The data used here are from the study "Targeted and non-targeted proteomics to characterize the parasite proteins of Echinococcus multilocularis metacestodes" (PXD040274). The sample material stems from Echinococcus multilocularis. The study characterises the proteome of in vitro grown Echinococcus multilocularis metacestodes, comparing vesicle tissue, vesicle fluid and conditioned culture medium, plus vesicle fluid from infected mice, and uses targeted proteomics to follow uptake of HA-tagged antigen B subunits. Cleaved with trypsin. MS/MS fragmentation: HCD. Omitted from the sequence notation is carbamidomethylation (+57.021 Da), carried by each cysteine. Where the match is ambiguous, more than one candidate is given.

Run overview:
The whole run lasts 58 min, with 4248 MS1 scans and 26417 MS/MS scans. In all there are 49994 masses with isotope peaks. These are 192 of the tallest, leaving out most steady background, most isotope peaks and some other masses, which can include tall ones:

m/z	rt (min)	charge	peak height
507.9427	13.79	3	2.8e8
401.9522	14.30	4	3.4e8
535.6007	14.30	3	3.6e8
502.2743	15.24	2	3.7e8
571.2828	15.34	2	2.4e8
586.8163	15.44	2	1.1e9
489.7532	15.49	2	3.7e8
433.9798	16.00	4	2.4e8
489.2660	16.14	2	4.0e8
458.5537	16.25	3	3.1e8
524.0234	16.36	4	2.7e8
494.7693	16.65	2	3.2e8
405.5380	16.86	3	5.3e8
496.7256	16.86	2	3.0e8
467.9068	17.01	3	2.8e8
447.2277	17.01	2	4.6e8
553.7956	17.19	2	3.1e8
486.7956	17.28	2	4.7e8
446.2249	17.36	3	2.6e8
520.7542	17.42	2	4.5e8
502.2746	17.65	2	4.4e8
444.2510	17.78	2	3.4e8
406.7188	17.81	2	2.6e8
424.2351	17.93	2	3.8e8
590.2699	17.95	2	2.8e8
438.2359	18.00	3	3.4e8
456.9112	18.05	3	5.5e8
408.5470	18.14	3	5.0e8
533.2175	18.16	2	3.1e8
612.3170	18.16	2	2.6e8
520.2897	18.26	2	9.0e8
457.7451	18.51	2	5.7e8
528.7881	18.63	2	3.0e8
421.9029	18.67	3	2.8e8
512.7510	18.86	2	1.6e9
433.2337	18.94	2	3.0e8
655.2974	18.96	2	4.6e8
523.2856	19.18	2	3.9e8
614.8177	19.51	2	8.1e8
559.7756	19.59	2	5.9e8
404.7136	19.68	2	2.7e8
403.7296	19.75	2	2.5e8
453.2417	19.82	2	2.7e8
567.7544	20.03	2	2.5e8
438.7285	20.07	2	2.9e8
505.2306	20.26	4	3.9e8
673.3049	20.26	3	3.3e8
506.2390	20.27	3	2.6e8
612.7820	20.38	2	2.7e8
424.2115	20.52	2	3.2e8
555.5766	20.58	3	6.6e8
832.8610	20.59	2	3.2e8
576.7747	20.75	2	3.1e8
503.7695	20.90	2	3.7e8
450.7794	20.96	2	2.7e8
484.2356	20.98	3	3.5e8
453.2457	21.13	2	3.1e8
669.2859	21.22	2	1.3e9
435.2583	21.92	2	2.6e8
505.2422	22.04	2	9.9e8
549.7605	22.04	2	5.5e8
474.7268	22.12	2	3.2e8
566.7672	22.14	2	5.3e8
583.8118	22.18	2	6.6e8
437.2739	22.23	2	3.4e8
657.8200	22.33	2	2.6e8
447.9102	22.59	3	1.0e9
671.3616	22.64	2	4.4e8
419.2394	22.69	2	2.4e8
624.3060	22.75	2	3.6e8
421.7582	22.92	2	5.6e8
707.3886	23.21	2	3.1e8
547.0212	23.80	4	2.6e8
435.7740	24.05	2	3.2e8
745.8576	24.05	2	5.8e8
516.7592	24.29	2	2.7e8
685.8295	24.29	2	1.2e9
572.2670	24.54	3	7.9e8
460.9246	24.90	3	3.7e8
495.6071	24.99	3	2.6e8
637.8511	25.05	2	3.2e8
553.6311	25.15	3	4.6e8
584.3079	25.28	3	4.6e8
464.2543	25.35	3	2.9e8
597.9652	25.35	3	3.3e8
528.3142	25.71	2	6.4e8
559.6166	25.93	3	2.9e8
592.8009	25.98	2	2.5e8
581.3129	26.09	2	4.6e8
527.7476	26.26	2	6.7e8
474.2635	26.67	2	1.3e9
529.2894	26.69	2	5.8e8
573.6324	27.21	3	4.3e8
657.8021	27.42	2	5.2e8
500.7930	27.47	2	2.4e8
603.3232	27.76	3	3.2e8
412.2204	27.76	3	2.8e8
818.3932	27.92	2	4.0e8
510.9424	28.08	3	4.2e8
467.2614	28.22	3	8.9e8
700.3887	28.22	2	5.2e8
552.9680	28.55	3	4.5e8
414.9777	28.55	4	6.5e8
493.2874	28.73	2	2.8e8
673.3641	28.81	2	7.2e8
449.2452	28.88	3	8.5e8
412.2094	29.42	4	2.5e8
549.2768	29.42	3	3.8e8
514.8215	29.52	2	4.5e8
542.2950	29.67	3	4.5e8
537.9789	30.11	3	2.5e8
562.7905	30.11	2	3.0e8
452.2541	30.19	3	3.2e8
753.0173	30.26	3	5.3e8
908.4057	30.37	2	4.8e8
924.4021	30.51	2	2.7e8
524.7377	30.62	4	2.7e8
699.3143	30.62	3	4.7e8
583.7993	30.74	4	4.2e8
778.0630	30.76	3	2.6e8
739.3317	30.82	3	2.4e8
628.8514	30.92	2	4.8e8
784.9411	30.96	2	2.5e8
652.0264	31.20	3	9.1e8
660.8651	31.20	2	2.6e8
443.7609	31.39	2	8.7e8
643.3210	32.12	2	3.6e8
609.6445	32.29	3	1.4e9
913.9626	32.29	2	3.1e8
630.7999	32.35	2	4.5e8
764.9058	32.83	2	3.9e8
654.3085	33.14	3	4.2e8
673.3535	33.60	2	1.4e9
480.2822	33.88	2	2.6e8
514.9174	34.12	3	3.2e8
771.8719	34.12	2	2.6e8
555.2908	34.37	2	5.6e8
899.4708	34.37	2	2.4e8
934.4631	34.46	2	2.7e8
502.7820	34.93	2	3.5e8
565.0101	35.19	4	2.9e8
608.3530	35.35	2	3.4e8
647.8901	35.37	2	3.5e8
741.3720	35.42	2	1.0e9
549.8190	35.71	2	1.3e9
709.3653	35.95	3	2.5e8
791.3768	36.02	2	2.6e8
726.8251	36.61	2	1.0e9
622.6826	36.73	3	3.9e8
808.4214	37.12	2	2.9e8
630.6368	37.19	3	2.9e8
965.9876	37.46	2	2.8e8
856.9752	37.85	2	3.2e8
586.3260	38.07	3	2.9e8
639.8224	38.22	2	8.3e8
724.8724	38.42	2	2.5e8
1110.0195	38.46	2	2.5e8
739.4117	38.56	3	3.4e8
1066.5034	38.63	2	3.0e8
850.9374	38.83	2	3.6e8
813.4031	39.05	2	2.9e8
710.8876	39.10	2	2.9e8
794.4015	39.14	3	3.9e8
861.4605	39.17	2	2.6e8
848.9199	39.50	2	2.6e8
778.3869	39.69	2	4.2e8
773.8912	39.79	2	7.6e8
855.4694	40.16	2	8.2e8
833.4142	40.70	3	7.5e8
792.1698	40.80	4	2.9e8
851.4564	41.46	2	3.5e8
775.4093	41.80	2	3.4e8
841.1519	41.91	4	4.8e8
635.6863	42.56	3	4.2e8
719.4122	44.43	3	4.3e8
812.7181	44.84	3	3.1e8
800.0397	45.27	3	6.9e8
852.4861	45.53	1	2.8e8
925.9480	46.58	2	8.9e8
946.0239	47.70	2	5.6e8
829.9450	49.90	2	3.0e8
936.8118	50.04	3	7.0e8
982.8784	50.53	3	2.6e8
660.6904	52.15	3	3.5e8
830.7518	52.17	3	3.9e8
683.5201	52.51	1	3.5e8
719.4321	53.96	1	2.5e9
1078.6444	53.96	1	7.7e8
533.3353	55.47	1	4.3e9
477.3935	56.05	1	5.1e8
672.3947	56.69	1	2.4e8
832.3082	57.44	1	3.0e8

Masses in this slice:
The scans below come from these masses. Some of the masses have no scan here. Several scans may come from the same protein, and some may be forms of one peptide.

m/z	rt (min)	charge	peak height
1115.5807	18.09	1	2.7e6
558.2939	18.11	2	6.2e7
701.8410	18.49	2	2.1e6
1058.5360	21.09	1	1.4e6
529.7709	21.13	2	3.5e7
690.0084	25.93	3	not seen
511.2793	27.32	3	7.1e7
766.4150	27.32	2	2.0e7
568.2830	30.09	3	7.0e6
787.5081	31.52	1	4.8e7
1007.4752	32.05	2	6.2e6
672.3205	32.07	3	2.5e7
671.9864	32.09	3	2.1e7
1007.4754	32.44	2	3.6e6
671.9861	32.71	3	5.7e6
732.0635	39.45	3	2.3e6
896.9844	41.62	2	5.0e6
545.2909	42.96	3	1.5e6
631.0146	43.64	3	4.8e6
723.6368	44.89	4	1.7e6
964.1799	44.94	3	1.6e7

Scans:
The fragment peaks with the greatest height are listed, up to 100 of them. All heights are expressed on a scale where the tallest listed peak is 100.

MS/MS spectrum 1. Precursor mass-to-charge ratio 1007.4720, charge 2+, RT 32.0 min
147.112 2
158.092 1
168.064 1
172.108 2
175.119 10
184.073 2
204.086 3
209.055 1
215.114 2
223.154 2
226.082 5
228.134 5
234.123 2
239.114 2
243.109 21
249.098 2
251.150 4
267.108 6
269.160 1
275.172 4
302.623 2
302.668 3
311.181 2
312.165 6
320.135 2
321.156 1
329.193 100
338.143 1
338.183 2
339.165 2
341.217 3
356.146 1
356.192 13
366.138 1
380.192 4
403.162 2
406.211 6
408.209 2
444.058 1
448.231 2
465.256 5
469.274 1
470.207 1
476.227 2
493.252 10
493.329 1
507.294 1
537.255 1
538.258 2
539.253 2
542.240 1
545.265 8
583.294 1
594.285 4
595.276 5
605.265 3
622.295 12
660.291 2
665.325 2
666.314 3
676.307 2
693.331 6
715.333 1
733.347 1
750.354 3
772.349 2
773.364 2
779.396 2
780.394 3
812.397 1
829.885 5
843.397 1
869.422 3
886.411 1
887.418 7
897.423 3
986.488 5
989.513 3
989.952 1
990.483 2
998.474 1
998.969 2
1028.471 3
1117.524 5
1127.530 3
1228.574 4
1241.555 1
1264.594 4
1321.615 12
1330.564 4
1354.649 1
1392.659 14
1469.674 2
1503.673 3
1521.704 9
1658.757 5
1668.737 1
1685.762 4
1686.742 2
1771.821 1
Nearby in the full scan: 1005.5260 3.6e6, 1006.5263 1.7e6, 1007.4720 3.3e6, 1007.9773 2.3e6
Peptide call: NQLHEAGFMVNIDTDPGR
Confidence in the match: 0.99
Also possible: -
Protein: threonine--tRNA ligase (EmuJ_000375800, A0A068Y0I8)
Peak labels:
175.119,y1
329.193,y3
545.265,y5
660.291,y6
773.364,y7
887.418,y8
986.488,y9
1117.524,y10
1264.594,y11
1321.615,y12
1392.659,y13
1521.704,y14
1658.757,y15
829.885,y15(2+)
1771.821,y16
886.411,y16(2+)
243.109,b2
356.192,b3
493.252,b4
622.295,b5
693.331,b6
750.354,b7
897.423,b8
1028.471,b9
1127.530,b10
1241.555,b11
1354.649,b12
1469.674,b13
1685.762,b15
843.397,b15(2+)
158.092,y1-17
311.181,y3-18
312.165,y3-17
869.422,y8-18
1503.673,y14-18
226.082,b2-17
338.183,b3-18
339.165,b3-17
476.227,b4-17
605.265,b5-17
676.307,b6-17
1668.737,b15-17
215.114,a2
465.256,a4
998.474,prec-18(2+)
998.969,prec-17(2+)
223.154,internal LH-28
228.134,internal NI
239.114,internal HE-28
249.098,internal HE-18
251.150,internal LH
267.108,internal HE
320.135,internal HEA-18
338.143,internal HEA
380.192,internal LHE

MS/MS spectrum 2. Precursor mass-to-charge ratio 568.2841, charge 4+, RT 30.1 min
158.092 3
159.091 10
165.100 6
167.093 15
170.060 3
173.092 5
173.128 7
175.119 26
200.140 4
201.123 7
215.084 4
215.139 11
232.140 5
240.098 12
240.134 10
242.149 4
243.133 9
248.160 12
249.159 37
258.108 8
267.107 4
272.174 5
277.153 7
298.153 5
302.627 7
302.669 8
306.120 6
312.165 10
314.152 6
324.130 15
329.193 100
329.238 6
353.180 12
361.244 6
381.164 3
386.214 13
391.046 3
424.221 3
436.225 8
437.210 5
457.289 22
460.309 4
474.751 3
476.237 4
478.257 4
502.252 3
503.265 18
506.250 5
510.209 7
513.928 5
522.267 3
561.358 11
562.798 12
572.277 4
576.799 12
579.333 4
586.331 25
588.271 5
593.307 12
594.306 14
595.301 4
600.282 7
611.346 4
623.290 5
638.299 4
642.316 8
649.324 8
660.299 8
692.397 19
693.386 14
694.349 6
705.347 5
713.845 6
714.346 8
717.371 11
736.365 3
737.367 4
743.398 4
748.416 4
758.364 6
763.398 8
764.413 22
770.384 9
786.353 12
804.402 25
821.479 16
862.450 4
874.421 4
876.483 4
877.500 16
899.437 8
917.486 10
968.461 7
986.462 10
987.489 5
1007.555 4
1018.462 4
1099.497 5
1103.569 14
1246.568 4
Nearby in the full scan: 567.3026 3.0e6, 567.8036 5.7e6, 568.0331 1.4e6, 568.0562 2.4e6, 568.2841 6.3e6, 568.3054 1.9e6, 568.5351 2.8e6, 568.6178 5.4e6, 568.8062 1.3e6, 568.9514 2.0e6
Peptide call: VRNQLHEAGFMVNIDTDPGR picked at isotope +1
Confidence in the match: 0.85
Also possible: -
Protein: threonine--tRNA ligase (EmuJ_000375800, A0A068Y0I8)
Peak labels:
175.119,y1
232.140,y2
329.193,y3
165.100,y3(2+)
660.299,y6
748.416,b6
474.751,b8(2+)
503.265,b9(2+)
576.799,b10(2+)
642.316,b11(2+)
158.092,y1-17
312.165,y3-17
240.098,internal EAG-18
258.108,internal EAG

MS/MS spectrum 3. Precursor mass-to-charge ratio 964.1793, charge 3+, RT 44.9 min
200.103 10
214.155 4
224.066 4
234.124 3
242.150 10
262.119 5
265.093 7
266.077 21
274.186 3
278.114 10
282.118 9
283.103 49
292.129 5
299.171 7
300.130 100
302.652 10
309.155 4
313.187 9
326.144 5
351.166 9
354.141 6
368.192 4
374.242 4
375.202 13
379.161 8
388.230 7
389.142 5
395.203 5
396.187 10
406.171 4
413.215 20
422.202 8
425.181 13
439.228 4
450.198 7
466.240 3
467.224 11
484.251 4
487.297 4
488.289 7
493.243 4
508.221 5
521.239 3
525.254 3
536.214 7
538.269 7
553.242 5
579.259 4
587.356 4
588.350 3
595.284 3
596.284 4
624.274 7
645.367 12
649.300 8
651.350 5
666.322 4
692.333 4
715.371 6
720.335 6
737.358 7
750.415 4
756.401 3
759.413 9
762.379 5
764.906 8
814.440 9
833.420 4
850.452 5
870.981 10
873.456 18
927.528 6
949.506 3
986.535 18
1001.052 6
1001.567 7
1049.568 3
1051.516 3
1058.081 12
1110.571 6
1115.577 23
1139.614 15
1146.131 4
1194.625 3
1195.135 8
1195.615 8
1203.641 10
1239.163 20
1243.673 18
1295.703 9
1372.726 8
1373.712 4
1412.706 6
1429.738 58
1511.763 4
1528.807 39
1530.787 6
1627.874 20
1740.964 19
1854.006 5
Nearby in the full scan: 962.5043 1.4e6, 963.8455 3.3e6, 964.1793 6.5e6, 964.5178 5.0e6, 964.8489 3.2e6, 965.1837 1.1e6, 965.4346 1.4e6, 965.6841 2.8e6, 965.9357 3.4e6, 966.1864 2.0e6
Peptide call: NGQLAQYNFILVVGEKELNNGTVNVR picked at isotope +1
Confidence in the match: 0.99
Also possible: -
Protein: threonine--tRNA ligase (EmuJ_000375800, A0A068Y0I8)
Peak labels:
274.186,y2
388.230,y3
487.297,y4
588.350,y5
645.367,y6
759.413,y7
873.456,y8
986.535,y9
1115.577,y10
1243.673,y11
1372.726,y12
1429.738,y13
715.371,y13(2+)
1528.807,y14
764.906,y14(2+)
1627.874,y15
814.440,y15(2+)
1740.964,y16
870.981,y16(2+)
927.528,y17(2+)
1001.052,y18(2+)
1058.081,y19(2+)
1139.614,y20(2+)
1203.641,y21(2+)
1239.163,y22(2+)
1295.703,y23(2+)
300.130,b3
413.215,b4
484.251,b5
1412.706,y13-17
1511.763,y14-17
756.401,y14-17(2+)
1049.568,y19-17(2+)
1194.625,y21-18(2+)
1195.135,y21-17(2+)
282.118,b3-18
283.103,b3-17
395.203,b4-18
396.187,b4-17
466.240,b5-18
467.224,b5-17
595.284,b6-17
200.103,internal AQ
214.155,internal QL-28
234.124,internal NF-28
242.150,internal QL
262.119,internal NF
278.114,internal YN
292.129,internal QY
299.171,internal GQL
313.187,internal QLA
374.242,internal FIL
375.202,internal NFI
406.171,internal QYN
425.181,internal YNF
488.289,internal NFIL
538.269,internal YNFI
553.242,internal QYNF
596.284,b6-17 isotope

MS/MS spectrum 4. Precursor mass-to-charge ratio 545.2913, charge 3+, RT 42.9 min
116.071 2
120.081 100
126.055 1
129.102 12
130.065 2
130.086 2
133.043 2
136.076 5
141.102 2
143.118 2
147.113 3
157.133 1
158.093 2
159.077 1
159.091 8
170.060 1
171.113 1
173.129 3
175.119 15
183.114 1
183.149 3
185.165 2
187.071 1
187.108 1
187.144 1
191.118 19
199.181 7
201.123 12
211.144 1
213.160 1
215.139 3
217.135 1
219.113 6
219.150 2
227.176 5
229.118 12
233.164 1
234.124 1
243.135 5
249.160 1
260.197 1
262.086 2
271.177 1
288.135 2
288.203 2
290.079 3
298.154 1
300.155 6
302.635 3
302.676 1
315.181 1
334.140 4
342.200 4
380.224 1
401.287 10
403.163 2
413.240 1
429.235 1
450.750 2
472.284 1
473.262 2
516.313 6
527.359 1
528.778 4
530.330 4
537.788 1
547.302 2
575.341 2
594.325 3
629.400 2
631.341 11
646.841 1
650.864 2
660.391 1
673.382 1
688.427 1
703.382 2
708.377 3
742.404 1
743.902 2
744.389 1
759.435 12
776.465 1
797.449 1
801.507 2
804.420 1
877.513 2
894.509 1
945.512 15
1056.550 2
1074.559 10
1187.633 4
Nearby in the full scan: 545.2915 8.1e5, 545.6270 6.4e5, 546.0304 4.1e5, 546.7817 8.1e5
Peptide call: FADLLEWKDDLLR
Confidence in the match: 0.99
Also possible: -
Protein: NAD-dependent protein deacetylase (EmuJ_001065100, A0A068YEF4)
Peak labels:
175.119,y1
288.203,y2
401.287,y3
516.313,y4
631.341,y5
759.435,y6
380.224,y6(2+)
945.512,y7
473.262,y7(2+)
1074.559,y8
537.788,y8(2+)
1187.633,y9
594.325,y9(2+)
650.864,y10(2+)
708.377,y11(2+)
743.902,y12(2+)
219.113,b2
334.140,b3
158.093,y1-17
271.177,y2-17
742.404,y6-17
1056.550,y8-18
528.778,y8-18(2+)
191.118,a2
159.077,internal AD-28
187.071,internal AD
199.181,internal LL-28
201.123,internal DL-28
215.139,internal LE-28
227.176,internal LL
229.118,internal DL
243.135,internal LE
300.155,internal ADL
315.181,internal WK
342.200,internal DLL
413.240,internal ADLL
120.081,F immonium
159.091,W immonium

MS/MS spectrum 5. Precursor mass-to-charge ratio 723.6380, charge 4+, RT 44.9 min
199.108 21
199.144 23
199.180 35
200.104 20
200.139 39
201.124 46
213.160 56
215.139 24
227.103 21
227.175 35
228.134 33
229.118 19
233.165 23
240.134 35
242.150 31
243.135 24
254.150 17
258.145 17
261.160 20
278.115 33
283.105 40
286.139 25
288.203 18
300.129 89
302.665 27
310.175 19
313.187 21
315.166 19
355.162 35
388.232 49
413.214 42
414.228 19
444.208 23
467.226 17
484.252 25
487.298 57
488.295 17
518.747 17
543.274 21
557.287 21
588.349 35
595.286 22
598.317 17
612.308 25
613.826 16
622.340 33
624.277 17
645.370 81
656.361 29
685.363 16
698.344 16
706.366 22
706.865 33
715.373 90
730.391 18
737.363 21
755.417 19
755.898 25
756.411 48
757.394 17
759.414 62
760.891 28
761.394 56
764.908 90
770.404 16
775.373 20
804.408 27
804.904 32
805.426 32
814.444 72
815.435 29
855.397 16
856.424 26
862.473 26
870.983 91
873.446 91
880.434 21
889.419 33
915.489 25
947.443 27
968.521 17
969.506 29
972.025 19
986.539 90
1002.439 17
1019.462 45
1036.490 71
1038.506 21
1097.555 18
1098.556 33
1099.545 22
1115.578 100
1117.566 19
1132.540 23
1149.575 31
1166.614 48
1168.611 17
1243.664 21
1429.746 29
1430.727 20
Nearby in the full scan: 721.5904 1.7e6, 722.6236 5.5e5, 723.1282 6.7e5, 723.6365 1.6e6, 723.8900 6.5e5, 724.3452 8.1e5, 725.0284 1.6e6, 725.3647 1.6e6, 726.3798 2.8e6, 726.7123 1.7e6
Peptide call: NGQLAQYNFILVVGEKELNNGTVNVR picked at isotope +2
Confidence in the match: 0.99
Also possible: -
Protein: threonine--tRNA ligase (EmuJ_000375800, A0A068Y0I8)
Peak labels:
388.232,y3
487.298,y4
588.349,y5
645.370,y6
759.414,y7
873.446,y8
986.539,y9
1115.578,y10
1243.664,y11
622.340,y11(2+)
1429.746,y13
715.373,y13(2+)
764.908,y14(2+)
814.444,y15(2+)
870.983,y16(2+)
300.129,b3
413.214,b4
484.252,b5
612.308,b6
775.373,b7
889.419,b8
1036.490,b9
1149.575,b10
856.424,y8-17
968.521,y9-18
969.506,y9-17
1097.555,y10-18
1098.556,y10-17
613.826,y11-17(2+)
706.366,y13-18(2+)
706.865,y13-17(2+)
755.898,y14-18(2+)
805.426,y15-18(2+)
862.473,y16-17(2+)
283.105,b3-17
467.226,b5-17
595.286,b6-17
1019.462,b9-17
1132.540,b10-17
199.144,internal VV
199.180,internal IL-28
200.104,internal AQ
200.139,internal LN-28
201.124,internal TV
213.160,internal LV
215.139,internal EL-28
227.175,internal IL
228.134,internal LN
233.165,internal FI-28
240.134,internal EK-18
242.150,internal QL
243.135,internal EL
258.145,internal EK
261.160,internal FI
278.115,internal YN
286.139,internal VGE
313.187,internal QLA
315.166,internal GEK
444.208,internal GEKE

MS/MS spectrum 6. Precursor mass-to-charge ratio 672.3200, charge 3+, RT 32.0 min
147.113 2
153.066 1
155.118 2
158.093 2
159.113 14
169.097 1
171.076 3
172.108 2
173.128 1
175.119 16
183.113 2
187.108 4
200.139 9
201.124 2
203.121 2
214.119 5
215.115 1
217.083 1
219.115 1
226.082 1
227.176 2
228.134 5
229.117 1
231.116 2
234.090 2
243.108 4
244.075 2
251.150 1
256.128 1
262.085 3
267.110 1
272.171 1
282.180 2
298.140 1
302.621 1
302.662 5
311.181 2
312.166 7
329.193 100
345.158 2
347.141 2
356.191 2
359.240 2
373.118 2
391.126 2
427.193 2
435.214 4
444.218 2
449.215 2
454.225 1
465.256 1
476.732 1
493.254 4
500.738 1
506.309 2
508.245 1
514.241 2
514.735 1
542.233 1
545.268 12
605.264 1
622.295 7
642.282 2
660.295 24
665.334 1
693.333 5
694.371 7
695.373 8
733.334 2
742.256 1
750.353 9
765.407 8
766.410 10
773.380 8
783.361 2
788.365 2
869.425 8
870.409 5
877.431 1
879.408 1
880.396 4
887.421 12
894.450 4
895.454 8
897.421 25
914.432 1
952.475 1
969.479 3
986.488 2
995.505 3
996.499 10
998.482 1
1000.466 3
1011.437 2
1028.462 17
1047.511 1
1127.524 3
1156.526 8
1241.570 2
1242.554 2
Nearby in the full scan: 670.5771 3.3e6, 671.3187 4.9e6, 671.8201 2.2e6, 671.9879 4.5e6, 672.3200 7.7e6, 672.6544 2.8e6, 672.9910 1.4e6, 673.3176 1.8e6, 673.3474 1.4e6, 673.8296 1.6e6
Peptide call: NQLHEAGFMVNIDTDPGR picked at isotope +1
Confidence in the match: 0.99
Also possible: -
Protein: threonine--tRNA ligase (EmuJ_000375800, A0A068Y0I8)
Peak labels:
175.119,y1
329.193,y3
444.218,y4
545.268,y5
660.295,y6
773.380,y7
887.421,y8
986.488,y9
243.108,b2
356.191,b3
493.254,b4
622.295,b5
693.333,b6
750.353,b7
897.421,b8
449.215,b8(2+)
1028.462,b9
514.735,b9(2+)
1127.524,b10
1241.570,b11
158.093,y1-17
311.181,y3-18
312.166,y3-17
427.193,y4-17
642.282,y6-18
226.082,b2-17
605.264,b5-17
879.408,b8-18
880.396,b8-17
1011.437,b9-17
215.115,a2
465.256,a4
665.334,a6
869.425,a8
1000.466,a9
200.139,internal NI-28
201.124,internal ID-28
203.121,internal MV-28
214.119,internal VN
217.083,internal DT
228.134,internal NI
229.117,internal ID
231.116,internal MV
251.150,internal LH
267.110,internal HE
345.158,internal MVN

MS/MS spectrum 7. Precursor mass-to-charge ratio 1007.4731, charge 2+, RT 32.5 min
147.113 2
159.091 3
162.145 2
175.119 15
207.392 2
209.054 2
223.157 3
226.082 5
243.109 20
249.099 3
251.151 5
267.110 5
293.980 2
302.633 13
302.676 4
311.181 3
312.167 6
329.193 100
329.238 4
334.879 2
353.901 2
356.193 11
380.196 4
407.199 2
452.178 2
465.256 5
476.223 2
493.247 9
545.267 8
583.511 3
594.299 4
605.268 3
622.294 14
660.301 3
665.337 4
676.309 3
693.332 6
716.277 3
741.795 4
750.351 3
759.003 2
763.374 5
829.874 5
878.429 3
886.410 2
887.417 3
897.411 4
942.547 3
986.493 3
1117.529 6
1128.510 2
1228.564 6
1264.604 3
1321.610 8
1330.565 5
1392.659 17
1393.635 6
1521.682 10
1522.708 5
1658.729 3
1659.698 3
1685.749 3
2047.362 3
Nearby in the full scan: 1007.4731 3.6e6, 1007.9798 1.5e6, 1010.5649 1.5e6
The same precursor as scan 1 and at about the same time. The peaks in common include that scan's y10, y11, y12, y13, y14, y15, y15(2+) and y16(2+).
Peptide call: NQLHEAGFMVNIDTDPGR
Confidence in the match: 0.99
Also possible: -
Protein: threonine--tRNA ligase (EmuJ_000375800, A0A068Y0I8)
Peak labels:
175.119,y1
329.193,y3
545.267,y5
660.301,y6
887.417,y8
986.493,y9
1117.529,y10
1264.604,y11
1321.610,y12
1392.659,y13
1521.682,y14
1658.729,y15
829.874,y15(2+)
886.410,y16(2+)
243.109,b2
356.193,b3
493.247,b4
622.294,b5
693.332,b6
750.351,b7
897.411,b8
1685.749,b15
311.181,y3-18
312.167,y3-17
226.082,b2-17
476.223,b4-17
605.268,b5-17
676.309,b6-17
465.256,a4
594.299,a5
665.337,a6
223.157,internal LH-28
249.099,internal HE-18
251.151,internal LH
267.110,internal HE

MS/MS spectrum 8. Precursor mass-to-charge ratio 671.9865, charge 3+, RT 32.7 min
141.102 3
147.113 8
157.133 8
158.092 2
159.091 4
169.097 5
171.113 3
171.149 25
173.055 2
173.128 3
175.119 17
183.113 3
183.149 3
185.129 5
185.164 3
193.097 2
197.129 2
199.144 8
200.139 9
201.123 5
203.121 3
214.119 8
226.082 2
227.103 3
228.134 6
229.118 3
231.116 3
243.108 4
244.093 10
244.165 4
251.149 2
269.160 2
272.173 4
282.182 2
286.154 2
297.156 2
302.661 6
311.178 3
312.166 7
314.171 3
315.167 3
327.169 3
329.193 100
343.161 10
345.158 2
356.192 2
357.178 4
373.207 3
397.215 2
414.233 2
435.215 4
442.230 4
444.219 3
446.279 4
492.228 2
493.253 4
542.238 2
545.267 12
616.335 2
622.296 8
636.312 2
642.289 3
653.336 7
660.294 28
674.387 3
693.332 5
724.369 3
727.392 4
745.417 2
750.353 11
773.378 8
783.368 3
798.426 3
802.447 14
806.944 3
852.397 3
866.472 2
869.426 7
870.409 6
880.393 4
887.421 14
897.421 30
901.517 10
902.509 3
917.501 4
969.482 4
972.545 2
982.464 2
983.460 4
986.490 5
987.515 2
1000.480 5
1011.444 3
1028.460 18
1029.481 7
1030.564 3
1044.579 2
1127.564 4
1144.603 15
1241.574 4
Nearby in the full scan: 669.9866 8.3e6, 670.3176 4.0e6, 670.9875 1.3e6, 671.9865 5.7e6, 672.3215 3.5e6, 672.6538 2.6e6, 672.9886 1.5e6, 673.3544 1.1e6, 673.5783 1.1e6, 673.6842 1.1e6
The same neutral mass as scan 7, in a different charge state and at about the same time. Shared peaks include scan 7's b7, b8, y1, y3, y5, y6, y8 and y9.
Peptide call: NQLHEAGFMVNIDTDPGR
Confidence in the match: 0.99
Also possible: -
Protein: threonine--tRNA ligase (EmuJ_000375800, A0A068Y0I8)
Peak labels:
175.119,y1
329.193,y3
444.219,y4
545.267,y5
660.294,y6
773.378,y7
887.421,y8
986.490,y9
243.108,b2
356.192,b3
493.253,b4
622.296,b5
693.332,b6
750.353,b7
897.421,b8
1028.460,b9
1241.574,b11
158.092,y1-17
312.166,y3-17
642.289,y6-18
226.082,b2-17
880.393,b8-17
869.426,a8
200.139,internal NI-28
201.123,internal ID-28
203.121,internal MV-28
214.119,internal VN
228.134,internal NI
229.118,internal ID
231.116,internal MV
251.149,internal LH
343.161,internal NID
345.158,internal MVN
442.230,internal VNID
492.228,internal FMVN

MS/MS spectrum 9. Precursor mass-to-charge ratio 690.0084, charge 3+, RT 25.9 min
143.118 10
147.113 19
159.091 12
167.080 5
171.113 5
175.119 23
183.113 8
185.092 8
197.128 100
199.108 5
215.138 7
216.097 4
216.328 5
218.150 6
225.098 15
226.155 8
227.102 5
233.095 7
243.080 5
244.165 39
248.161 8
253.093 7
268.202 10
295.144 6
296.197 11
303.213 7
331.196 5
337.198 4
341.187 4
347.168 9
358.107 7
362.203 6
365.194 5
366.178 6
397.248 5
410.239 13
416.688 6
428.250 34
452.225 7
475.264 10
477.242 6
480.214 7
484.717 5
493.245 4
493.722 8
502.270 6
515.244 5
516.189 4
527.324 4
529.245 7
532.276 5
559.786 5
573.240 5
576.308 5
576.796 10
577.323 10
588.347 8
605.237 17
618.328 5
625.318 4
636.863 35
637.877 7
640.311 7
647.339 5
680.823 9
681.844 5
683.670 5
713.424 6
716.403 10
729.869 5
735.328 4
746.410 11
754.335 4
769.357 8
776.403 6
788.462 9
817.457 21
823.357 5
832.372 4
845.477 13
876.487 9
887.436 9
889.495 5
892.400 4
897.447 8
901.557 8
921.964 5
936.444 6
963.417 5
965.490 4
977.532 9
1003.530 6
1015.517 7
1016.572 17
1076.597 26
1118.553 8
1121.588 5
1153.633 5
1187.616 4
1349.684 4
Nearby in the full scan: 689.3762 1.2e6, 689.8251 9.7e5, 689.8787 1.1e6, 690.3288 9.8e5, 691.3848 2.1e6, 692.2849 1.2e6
Peptide call: no peptide assigned

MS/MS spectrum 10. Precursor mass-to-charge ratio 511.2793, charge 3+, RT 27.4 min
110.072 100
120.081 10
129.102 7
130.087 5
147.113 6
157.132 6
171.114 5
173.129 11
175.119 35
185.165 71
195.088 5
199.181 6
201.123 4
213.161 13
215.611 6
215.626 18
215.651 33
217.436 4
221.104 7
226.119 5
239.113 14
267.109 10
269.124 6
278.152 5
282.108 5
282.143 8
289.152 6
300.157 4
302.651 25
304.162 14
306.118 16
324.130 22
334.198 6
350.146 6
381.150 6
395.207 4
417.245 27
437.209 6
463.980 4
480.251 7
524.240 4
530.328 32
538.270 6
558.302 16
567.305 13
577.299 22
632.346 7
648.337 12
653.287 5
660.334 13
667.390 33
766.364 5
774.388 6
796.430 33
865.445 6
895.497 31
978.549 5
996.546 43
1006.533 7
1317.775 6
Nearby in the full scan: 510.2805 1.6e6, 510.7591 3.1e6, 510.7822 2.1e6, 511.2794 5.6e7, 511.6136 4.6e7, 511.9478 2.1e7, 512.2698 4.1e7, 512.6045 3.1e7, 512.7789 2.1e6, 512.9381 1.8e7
Peptide call: VLGEHTVEHLIER
Confidence in the match: 0.99
Also possible: -
Protein: threonine--tRNA ligase (EmuJ_000375800, A0A068Y0I8)
Peak labels:
175.119,y1
304.162,y2
417.245,y3
530.328,y4
667.390,y5
334.198,y5(2+)
796.430,y6
895.497,y7
996.546,y8
567.305,y9(2+)
660.334,y11(2+)
213.161,b2
865.445,b8
558.302,b10(2+)
978.549,y8-18
185.165,a2
171.114,internal LG
173.129,internal TV-28
201.123,internal TV
221.104,internal HT-18
239.113,internal HT
267.109,internal EH
282.143,internal LGE-18
300.157,internal LGE
306.118,internal GEH-18
324.130,internal GEH
110.072,H immonium

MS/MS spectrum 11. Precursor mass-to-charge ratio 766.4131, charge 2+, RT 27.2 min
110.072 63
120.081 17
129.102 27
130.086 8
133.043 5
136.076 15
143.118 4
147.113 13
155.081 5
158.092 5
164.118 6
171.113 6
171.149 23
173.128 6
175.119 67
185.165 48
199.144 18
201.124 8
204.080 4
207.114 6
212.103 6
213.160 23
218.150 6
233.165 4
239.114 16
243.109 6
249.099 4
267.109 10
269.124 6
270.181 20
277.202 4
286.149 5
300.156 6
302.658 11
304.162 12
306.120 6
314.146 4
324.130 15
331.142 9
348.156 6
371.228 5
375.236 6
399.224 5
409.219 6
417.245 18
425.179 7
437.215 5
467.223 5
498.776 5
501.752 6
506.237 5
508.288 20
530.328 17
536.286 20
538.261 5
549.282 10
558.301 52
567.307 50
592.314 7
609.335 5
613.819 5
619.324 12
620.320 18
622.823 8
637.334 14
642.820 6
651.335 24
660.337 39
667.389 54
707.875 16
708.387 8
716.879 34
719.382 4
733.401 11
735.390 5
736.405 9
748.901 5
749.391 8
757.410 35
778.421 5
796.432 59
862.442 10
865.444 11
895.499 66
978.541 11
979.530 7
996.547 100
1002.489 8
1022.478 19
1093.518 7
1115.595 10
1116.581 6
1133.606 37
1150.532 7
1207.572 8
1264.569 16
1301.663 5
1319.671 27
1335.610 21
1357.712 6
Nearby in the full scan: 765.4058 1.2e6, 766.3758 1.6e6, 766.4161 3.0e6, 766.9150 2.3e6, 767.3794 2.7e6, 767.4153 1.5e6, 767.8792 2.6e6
Same neutral mass as scan 10, in a different charge state and at about the same time. Shared peaks include scan 10's y3, y4, y5, y6, y7, y8, y9(2+) and y11(2+).
Peptide call: VLGEHTVEHLIER
Confidence in the match: 0.99
Also possible: -
Protein: threonine--tRNA ligase (EmuJ_000375800, A0A068Y0I8)
Peak labels:
175.119,y1
304.162,y2
417.245,y3
530.328,y4
667.389,y5
796.432,y6
895.499,y7
996.547,y8
498.776,y8(2+)
1133.606,y9
567.307,y9(2+)
1319.671,y11
660.337,y11(2+)
716.879,y12(2+)
213.160,b2
270.181,b3
399.224,b4
536.286,b5
637.334,b6
736.405,b7
865.444,b8
1002.489,b9
501.752,b9(2+)
1115.595,b10
558.301,b10(2+)
1357.712,b12
158.092,y1-17
286.149,y2-18
778.421,y6-18
978.541,y8-18
979.530,y8-17
1116.581,y9-17
622.823,y10-18(2+)
1301.663,y11-18
651.335,y11-18(2+)
707.875,y12-18(2+)
619.324,b6-18
185.165,a2
371.228,a4
508.288,a5
609.335,a6
757.410,prec-18(2+)
143.118,internal LG-28
171.113,internal LG
173.128,internal TV-28
201.124,internal TV
239.114,internal HT
249.099,internal EH-18
267.109,internal EH
300.156,internal LGE
306.120,internal GEH-18
324.130,internal GEH
425.179,internal GEHT
437.215,internal LGEH
467.223,internal EHTV
110.072,H immonium

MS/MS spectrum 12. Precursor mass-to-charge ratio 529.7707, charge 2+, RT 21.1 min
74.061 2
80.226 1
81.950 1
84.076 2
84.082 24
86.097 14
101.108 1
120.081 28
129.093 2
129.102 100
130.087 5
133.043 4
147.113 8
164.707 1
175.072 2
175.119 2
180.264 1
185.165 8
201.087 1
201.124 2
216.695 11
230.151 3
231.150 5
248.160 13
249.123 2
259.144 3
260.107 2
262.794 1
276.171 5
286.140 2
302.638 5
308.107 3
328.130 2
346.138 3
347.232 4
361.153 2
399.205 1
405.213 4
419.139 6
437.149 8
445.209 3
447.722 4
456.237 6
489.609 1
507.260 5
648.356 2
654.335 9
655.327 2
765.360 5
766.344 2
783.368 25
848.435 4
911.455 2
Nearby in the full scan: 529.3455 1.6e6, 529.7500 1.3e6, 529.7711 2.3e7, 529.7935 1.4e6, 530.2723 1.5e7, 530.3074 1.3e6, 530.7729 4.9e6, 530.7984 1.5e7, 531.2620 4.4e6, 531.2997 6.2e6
Peptide call: FKEFCVTK
Confidence in the match: 0.99
Also possible: -
Protein: threonine--tRNA ligase (EmuJ_000375800, A0A068Y0I8)
Peak labels:
147.113,y1
248.160,y2
347.232,y3
507.260,y4
654.335,y5
783.368,y6
911.455,y7
456.237,y7(2+)
276.171,b2
405.213,b3
129.102,y1-18
130.087,y1-17
230.151,y2-18
765.360,y6-18
766.344,y6-17
447.722,y7-17(2+)
259.144,b2-17
361.153,internal CVT
419.139,internal EFC-18
437.149,internal EFC
74.061,T immonium
84.082,K-17 immonium
101.108,K immonium
120.081,F immonium
133.043,C(cam) immonium

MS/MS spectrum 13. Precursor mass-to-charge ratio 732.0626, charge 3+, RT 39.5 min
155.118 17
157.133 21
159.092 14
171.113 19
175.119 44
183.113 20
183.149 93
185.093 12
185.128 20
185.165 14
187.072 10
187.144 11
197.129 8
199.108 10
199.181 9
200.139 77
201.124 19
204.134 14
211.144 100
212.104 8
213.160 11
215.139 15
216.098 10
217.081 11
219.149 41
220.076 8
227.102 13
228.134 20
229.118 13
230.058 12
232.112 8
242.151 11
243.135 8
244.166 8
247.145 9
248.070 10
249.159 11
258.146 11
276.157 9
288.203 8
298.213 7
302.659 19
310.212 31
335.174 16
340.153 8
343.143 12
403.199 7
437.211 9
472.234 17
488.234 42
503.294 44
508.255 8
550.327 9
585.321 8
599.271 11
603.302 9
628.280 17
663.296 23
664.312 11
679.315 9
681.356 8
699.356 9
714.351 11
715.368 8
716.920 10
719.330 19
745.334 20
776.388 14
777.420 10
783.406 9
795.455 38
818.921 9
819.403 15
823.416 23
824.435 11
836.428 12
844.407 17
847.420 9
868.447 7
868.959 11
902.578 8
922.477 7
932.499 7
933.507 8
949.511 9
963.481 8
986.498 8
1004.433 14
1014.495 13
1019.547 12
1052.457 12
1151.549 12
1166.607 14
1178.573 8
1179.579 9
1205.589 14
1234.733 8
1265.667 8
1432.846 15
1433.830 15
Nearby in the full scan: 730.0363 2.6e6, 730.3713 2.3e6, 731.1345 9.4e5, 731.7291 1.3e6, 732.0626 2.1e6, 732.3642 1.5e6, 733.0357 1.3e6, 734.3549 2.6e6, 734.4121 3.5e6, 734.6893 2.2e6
Peptide call: FVPLVANGEVFSHPLLHMGK picked at isotope +2
Confidence in the match: 0.90
Also possible: -
Protein: Thioredoxin fold (EmuJ_000359800, A0A068XW94)
Peak labels:
204.134,y2
335.174,y3
472.234,y4
585.321,y5
795.455,y7
932.499,y8
1019.547,y9
1166.607,y10
1265.667,y11
783.406,y14(2+)
818.921,y15(2+)
868.447,y16(2+)
247.145,b2
699.356,b13(2+)
986.498,b18-17(2+)
219.149,a2
933.507,y8 isotope

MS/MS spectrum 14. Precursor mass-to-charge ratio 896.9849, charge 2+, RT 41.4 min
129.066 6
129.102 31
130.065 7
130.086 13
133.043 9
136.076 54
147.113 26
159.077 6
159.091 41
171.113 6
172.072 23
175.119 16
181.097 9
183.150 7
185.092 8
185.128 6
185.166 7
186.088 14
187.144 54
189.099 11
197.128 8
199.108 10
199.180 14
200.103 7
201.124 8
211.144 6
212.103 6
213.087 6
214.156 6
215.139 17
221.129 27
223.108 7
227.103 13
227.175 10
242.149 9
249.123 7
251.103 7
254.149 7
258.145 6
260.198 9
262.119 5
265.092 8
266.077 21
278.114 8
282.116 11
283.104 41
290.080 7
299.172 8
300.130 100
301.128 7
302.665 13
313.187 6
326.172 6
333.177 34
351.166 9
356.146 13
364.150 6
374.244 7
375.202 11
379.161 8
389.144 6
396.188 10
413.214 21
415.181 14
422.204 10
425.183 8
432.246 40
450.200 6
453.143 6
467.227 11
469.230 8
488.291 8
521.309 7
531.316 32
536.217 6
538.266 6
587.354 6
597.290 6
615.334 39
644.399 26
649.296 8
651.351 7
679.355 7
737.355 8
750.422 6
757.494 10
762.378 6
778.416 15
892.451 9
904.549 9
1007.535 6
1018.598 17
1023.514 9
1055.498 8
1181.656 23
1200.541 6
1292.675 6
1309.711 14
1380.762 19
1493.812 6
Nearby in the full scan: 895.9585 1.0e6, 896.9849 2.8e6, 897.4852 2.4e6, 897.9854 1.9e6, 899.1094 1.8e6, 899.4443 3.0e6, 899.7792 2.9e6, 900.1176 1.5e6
Peptide call: NGQLAQYNFILVVGEK
Confidence in the match: 0.99
Also possible: -
Protein: threonine--tRNA ligase (EmuJ_000375800, A0A068Y0I8)
Peak labels:
147.113,y1
333.177,y3
432.246,y4
531.316,y5
644.399,y6
904.549,y8
1018.598,y9
1181.656,y10
1309.711,y11
1380.762,y12
172.072,b2
300.130,b3
413.214,b4
129.102,y1-18
130.086,y1-17
258.145,y2-18
282.116,b3-18
283.104,b3-17
396.188,b4-17
467.227,b5-17
185.128,internal LA
186.088,internal GQ
199.180,internal IL-28
200.103,internal AQ
214.156,internal QL-28
227.175,internal IL
242.149,internal QL
262.119,internal NF
278.114,internal YN
299.172,internal GQL
313.187,internal QLA
374.244,internal FIL
375.202,internal NFI
425.183,internal YNF
538.266,internal YNFI
136.076,Y immonium

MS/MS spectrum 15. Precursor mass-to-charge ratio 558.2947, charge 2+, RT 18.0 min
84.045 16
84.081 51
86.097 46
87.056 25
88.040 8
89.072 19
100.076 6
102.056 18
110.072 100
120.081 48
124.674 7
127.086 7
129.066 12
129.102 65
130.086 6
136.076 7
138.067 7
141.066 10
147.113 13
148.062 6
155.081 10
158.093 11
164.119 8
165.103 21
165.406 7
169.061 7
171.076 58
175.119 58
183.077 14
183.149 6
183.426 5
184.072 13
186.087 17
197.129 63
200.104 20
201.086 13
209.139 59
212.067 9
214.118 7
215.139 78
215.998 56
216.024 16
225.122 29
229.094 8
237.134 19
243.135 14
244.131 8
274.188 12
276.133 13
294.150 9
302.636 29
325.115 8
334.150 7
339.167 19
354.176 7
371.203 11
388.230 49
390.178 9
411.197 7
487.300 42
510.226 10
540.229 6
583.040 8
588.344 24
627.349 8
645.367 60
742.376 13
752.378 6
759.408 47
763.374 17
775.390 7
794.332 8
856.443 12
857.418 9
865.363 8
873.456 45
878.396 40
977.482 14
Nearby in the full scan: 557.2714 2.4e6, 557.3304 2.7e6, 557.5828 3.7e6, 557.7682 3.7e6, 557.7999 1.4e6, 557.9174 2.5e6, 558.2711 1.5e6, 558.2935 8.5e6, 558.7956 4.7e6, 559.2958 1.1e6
Peptide call: ELNNGTVNVR
Confidence in the match: 0.99
Also possible: -
Protein: threonine--tRNA ligase (EmuJ_000375800, A0A068Y0I8)
Peak labels:
175.119,y1
274.188,y2
388.230,y3
487.300,y4
588.344,y5
645.367,y6
759.408,y7
873.456,y8
243.135,b2
158.093,y1-17
371.203,y3-17
627.349,y6-18
742.376,y7-17
225.122,b2-18
339.167,b3-18
510.226,b5-18
102.056,a1
215.139,a2
84.045,E-18 immonium
86.097,L/I immonium
87.056,N immonium

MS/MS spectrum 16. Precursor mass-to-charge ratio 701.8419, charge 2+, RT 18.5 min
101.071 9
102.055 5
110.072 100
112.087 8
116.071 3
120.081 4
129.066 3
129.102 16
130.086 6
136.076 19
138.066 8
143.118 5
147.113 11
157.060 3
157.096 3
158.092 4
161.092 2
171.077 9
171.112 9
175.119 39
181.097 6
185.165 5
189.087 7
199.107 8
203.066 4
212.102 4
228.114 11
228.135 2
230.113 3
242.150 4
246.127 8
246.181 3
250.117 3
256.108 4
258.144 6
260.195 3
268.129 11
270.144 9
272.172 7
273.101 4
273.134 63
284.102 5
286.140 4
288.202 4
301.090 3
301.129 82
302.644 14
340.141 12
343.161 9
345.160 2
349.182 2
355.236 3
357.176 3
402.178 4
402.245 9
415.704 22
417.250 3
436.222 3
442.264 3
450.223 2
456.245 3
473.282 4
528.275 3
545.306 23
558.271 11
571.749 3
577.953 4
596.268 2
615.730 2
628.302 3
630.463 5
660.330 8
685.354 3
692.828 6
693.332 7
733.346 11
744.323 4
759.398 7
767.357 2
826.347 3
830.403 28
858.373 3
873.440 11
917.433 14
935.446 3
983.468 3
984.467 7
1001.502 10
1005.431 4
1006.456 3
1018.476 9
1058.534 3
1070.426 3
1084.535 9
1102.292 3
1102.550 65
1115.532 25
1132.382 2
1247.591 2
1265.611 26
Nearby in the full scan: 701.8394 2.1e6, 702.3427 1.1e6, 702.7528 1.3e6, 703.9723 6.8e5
Peptide call: HYTQNVDQLER
Confidence in the match: 0.99
Also possible: -
Protein: NAD-dependent protein deacetylase (EmuJ_001065100, A0A068YEF4)
Peak labels:
175.119,y1
417.250,y3
545.306,y4
660.330,y5
759.398,y6
873.440,y7
1001.502,y8
1102.550,y9
1265.611,y10
301.129,b2
402.178,b3
858.373,b7
158.092,y1-17
528.275,y4-17
984.467,y8-17
1084.535,y9-18
1247.591,y10-18
273.134,a2
692.828,prec-18(2+)
693.332,prec-17(2+)
212.102,internal TQ-18
230.113,internal TQ
242.150,internal QL
343.161,internal VDQ
357.176,internal DQL
456.245,internal VDQL
101.071,Q immonium
102.055,E immonium
110.072,H immonium
112.087,R-17 immonium
136.076,Y immonium

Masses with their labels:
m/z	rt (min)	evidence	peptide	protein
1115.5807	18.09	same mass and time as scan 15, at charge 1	ELNNGTVNVR	threonine--tRNA ligase (A0A068Y0I8)
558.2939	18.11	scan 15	ELNNGTVNVR	threonine--tRNA ligase (A0A068Y0I8)
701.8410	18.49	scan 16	HYTQNVDQLER	NAD-dependent protein deacetylase (A0A068YEF4)
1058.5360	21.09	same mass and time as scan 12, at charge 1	FKEFCVTK	threonine--tRNA ligase (A0A068Y0I8)
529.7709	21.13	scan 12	FKEFCVTK	threonine--tRNA ligase (A0A068Y0I8)
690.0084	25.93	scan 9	unlabelled	-
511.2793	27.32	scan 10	VLGEHTVEHLIER	threonine--tRNA ligase (A0A068Y0I8)
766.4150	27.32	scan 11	VLGEHTVEHLIER	threonine--tRNA ligase (A0A068Y0I8)
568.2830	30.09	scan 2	VRNQLHEAGFMVNIDTDPGR picked at isotope +1	threonine--tRNA ligase (A0A068Y0I8)
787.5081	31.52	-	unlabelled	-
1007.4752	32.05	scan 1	NQLHEAGFMVNIDTDPGR	threonine--tRNA ligase (A0A068Y0I8)
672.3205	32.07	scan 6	NQLHEAGFMVNIDTDPGR picked at isotope +1	threonine--tRNA ligase (A0A068Y0I8)
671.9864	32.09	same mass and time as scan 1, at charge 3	NQLHEAGFMVNIDTDPGR	threonine--tRNA ligase (A0A068Y0I8)
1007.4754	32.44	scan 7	NQLHEAGFMVNIDTDPGR	threonine--tRNA ligase (A0A068Y0I8)
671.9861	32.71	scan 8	NQLHEAGFMVNIDTDPGR	threonine--tRNA ligase (A0A068Y0I8)
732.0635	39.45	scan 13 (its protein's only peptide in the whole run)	FVPLVANGEVFSHPLLHMGK picked at isotope +2	Thioredoxin fold (A0A068XW94) (rests on one peptide)
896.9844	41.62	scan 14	NGQLAQYNFILVVGEK	threonine--tRNA ligase (A0A068Y0I8)
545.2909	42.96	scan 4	FADLLEWKDDLLR	NAD-dependent protein deacetylase (A0A068YEF4)
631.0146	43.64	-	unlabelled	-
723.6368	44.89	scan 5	NGQLAQYNFILVVGEKELNNGTVNVR picked at isotope +2	threonine--tRNA ligase (A0A068Y0I8)
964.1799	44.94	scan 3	NGQLAQYNFILVVGEKELNNGTVNVR picked at isotope +1	threonine--tRNA ligase (A0A068Y0I8)

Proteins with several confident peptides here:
- Scans 1, 2, 3, 5, 6, 7, 8, 10, 11, 12, 14 and 15: 7 peptides of threonine--tRNA ligase (EmuJ_000375800, A0A068Y0I8). These scans cover residues 634-653, 661-686 and 692-712 of its 720 residues.
- Scans 4 and 16: 2 peptides of NAD-dependent protein deacetylase (EmuJ_001065100, A0A068YEF4). These scans cover residues 126-136 and 300-312 of its 333 residues.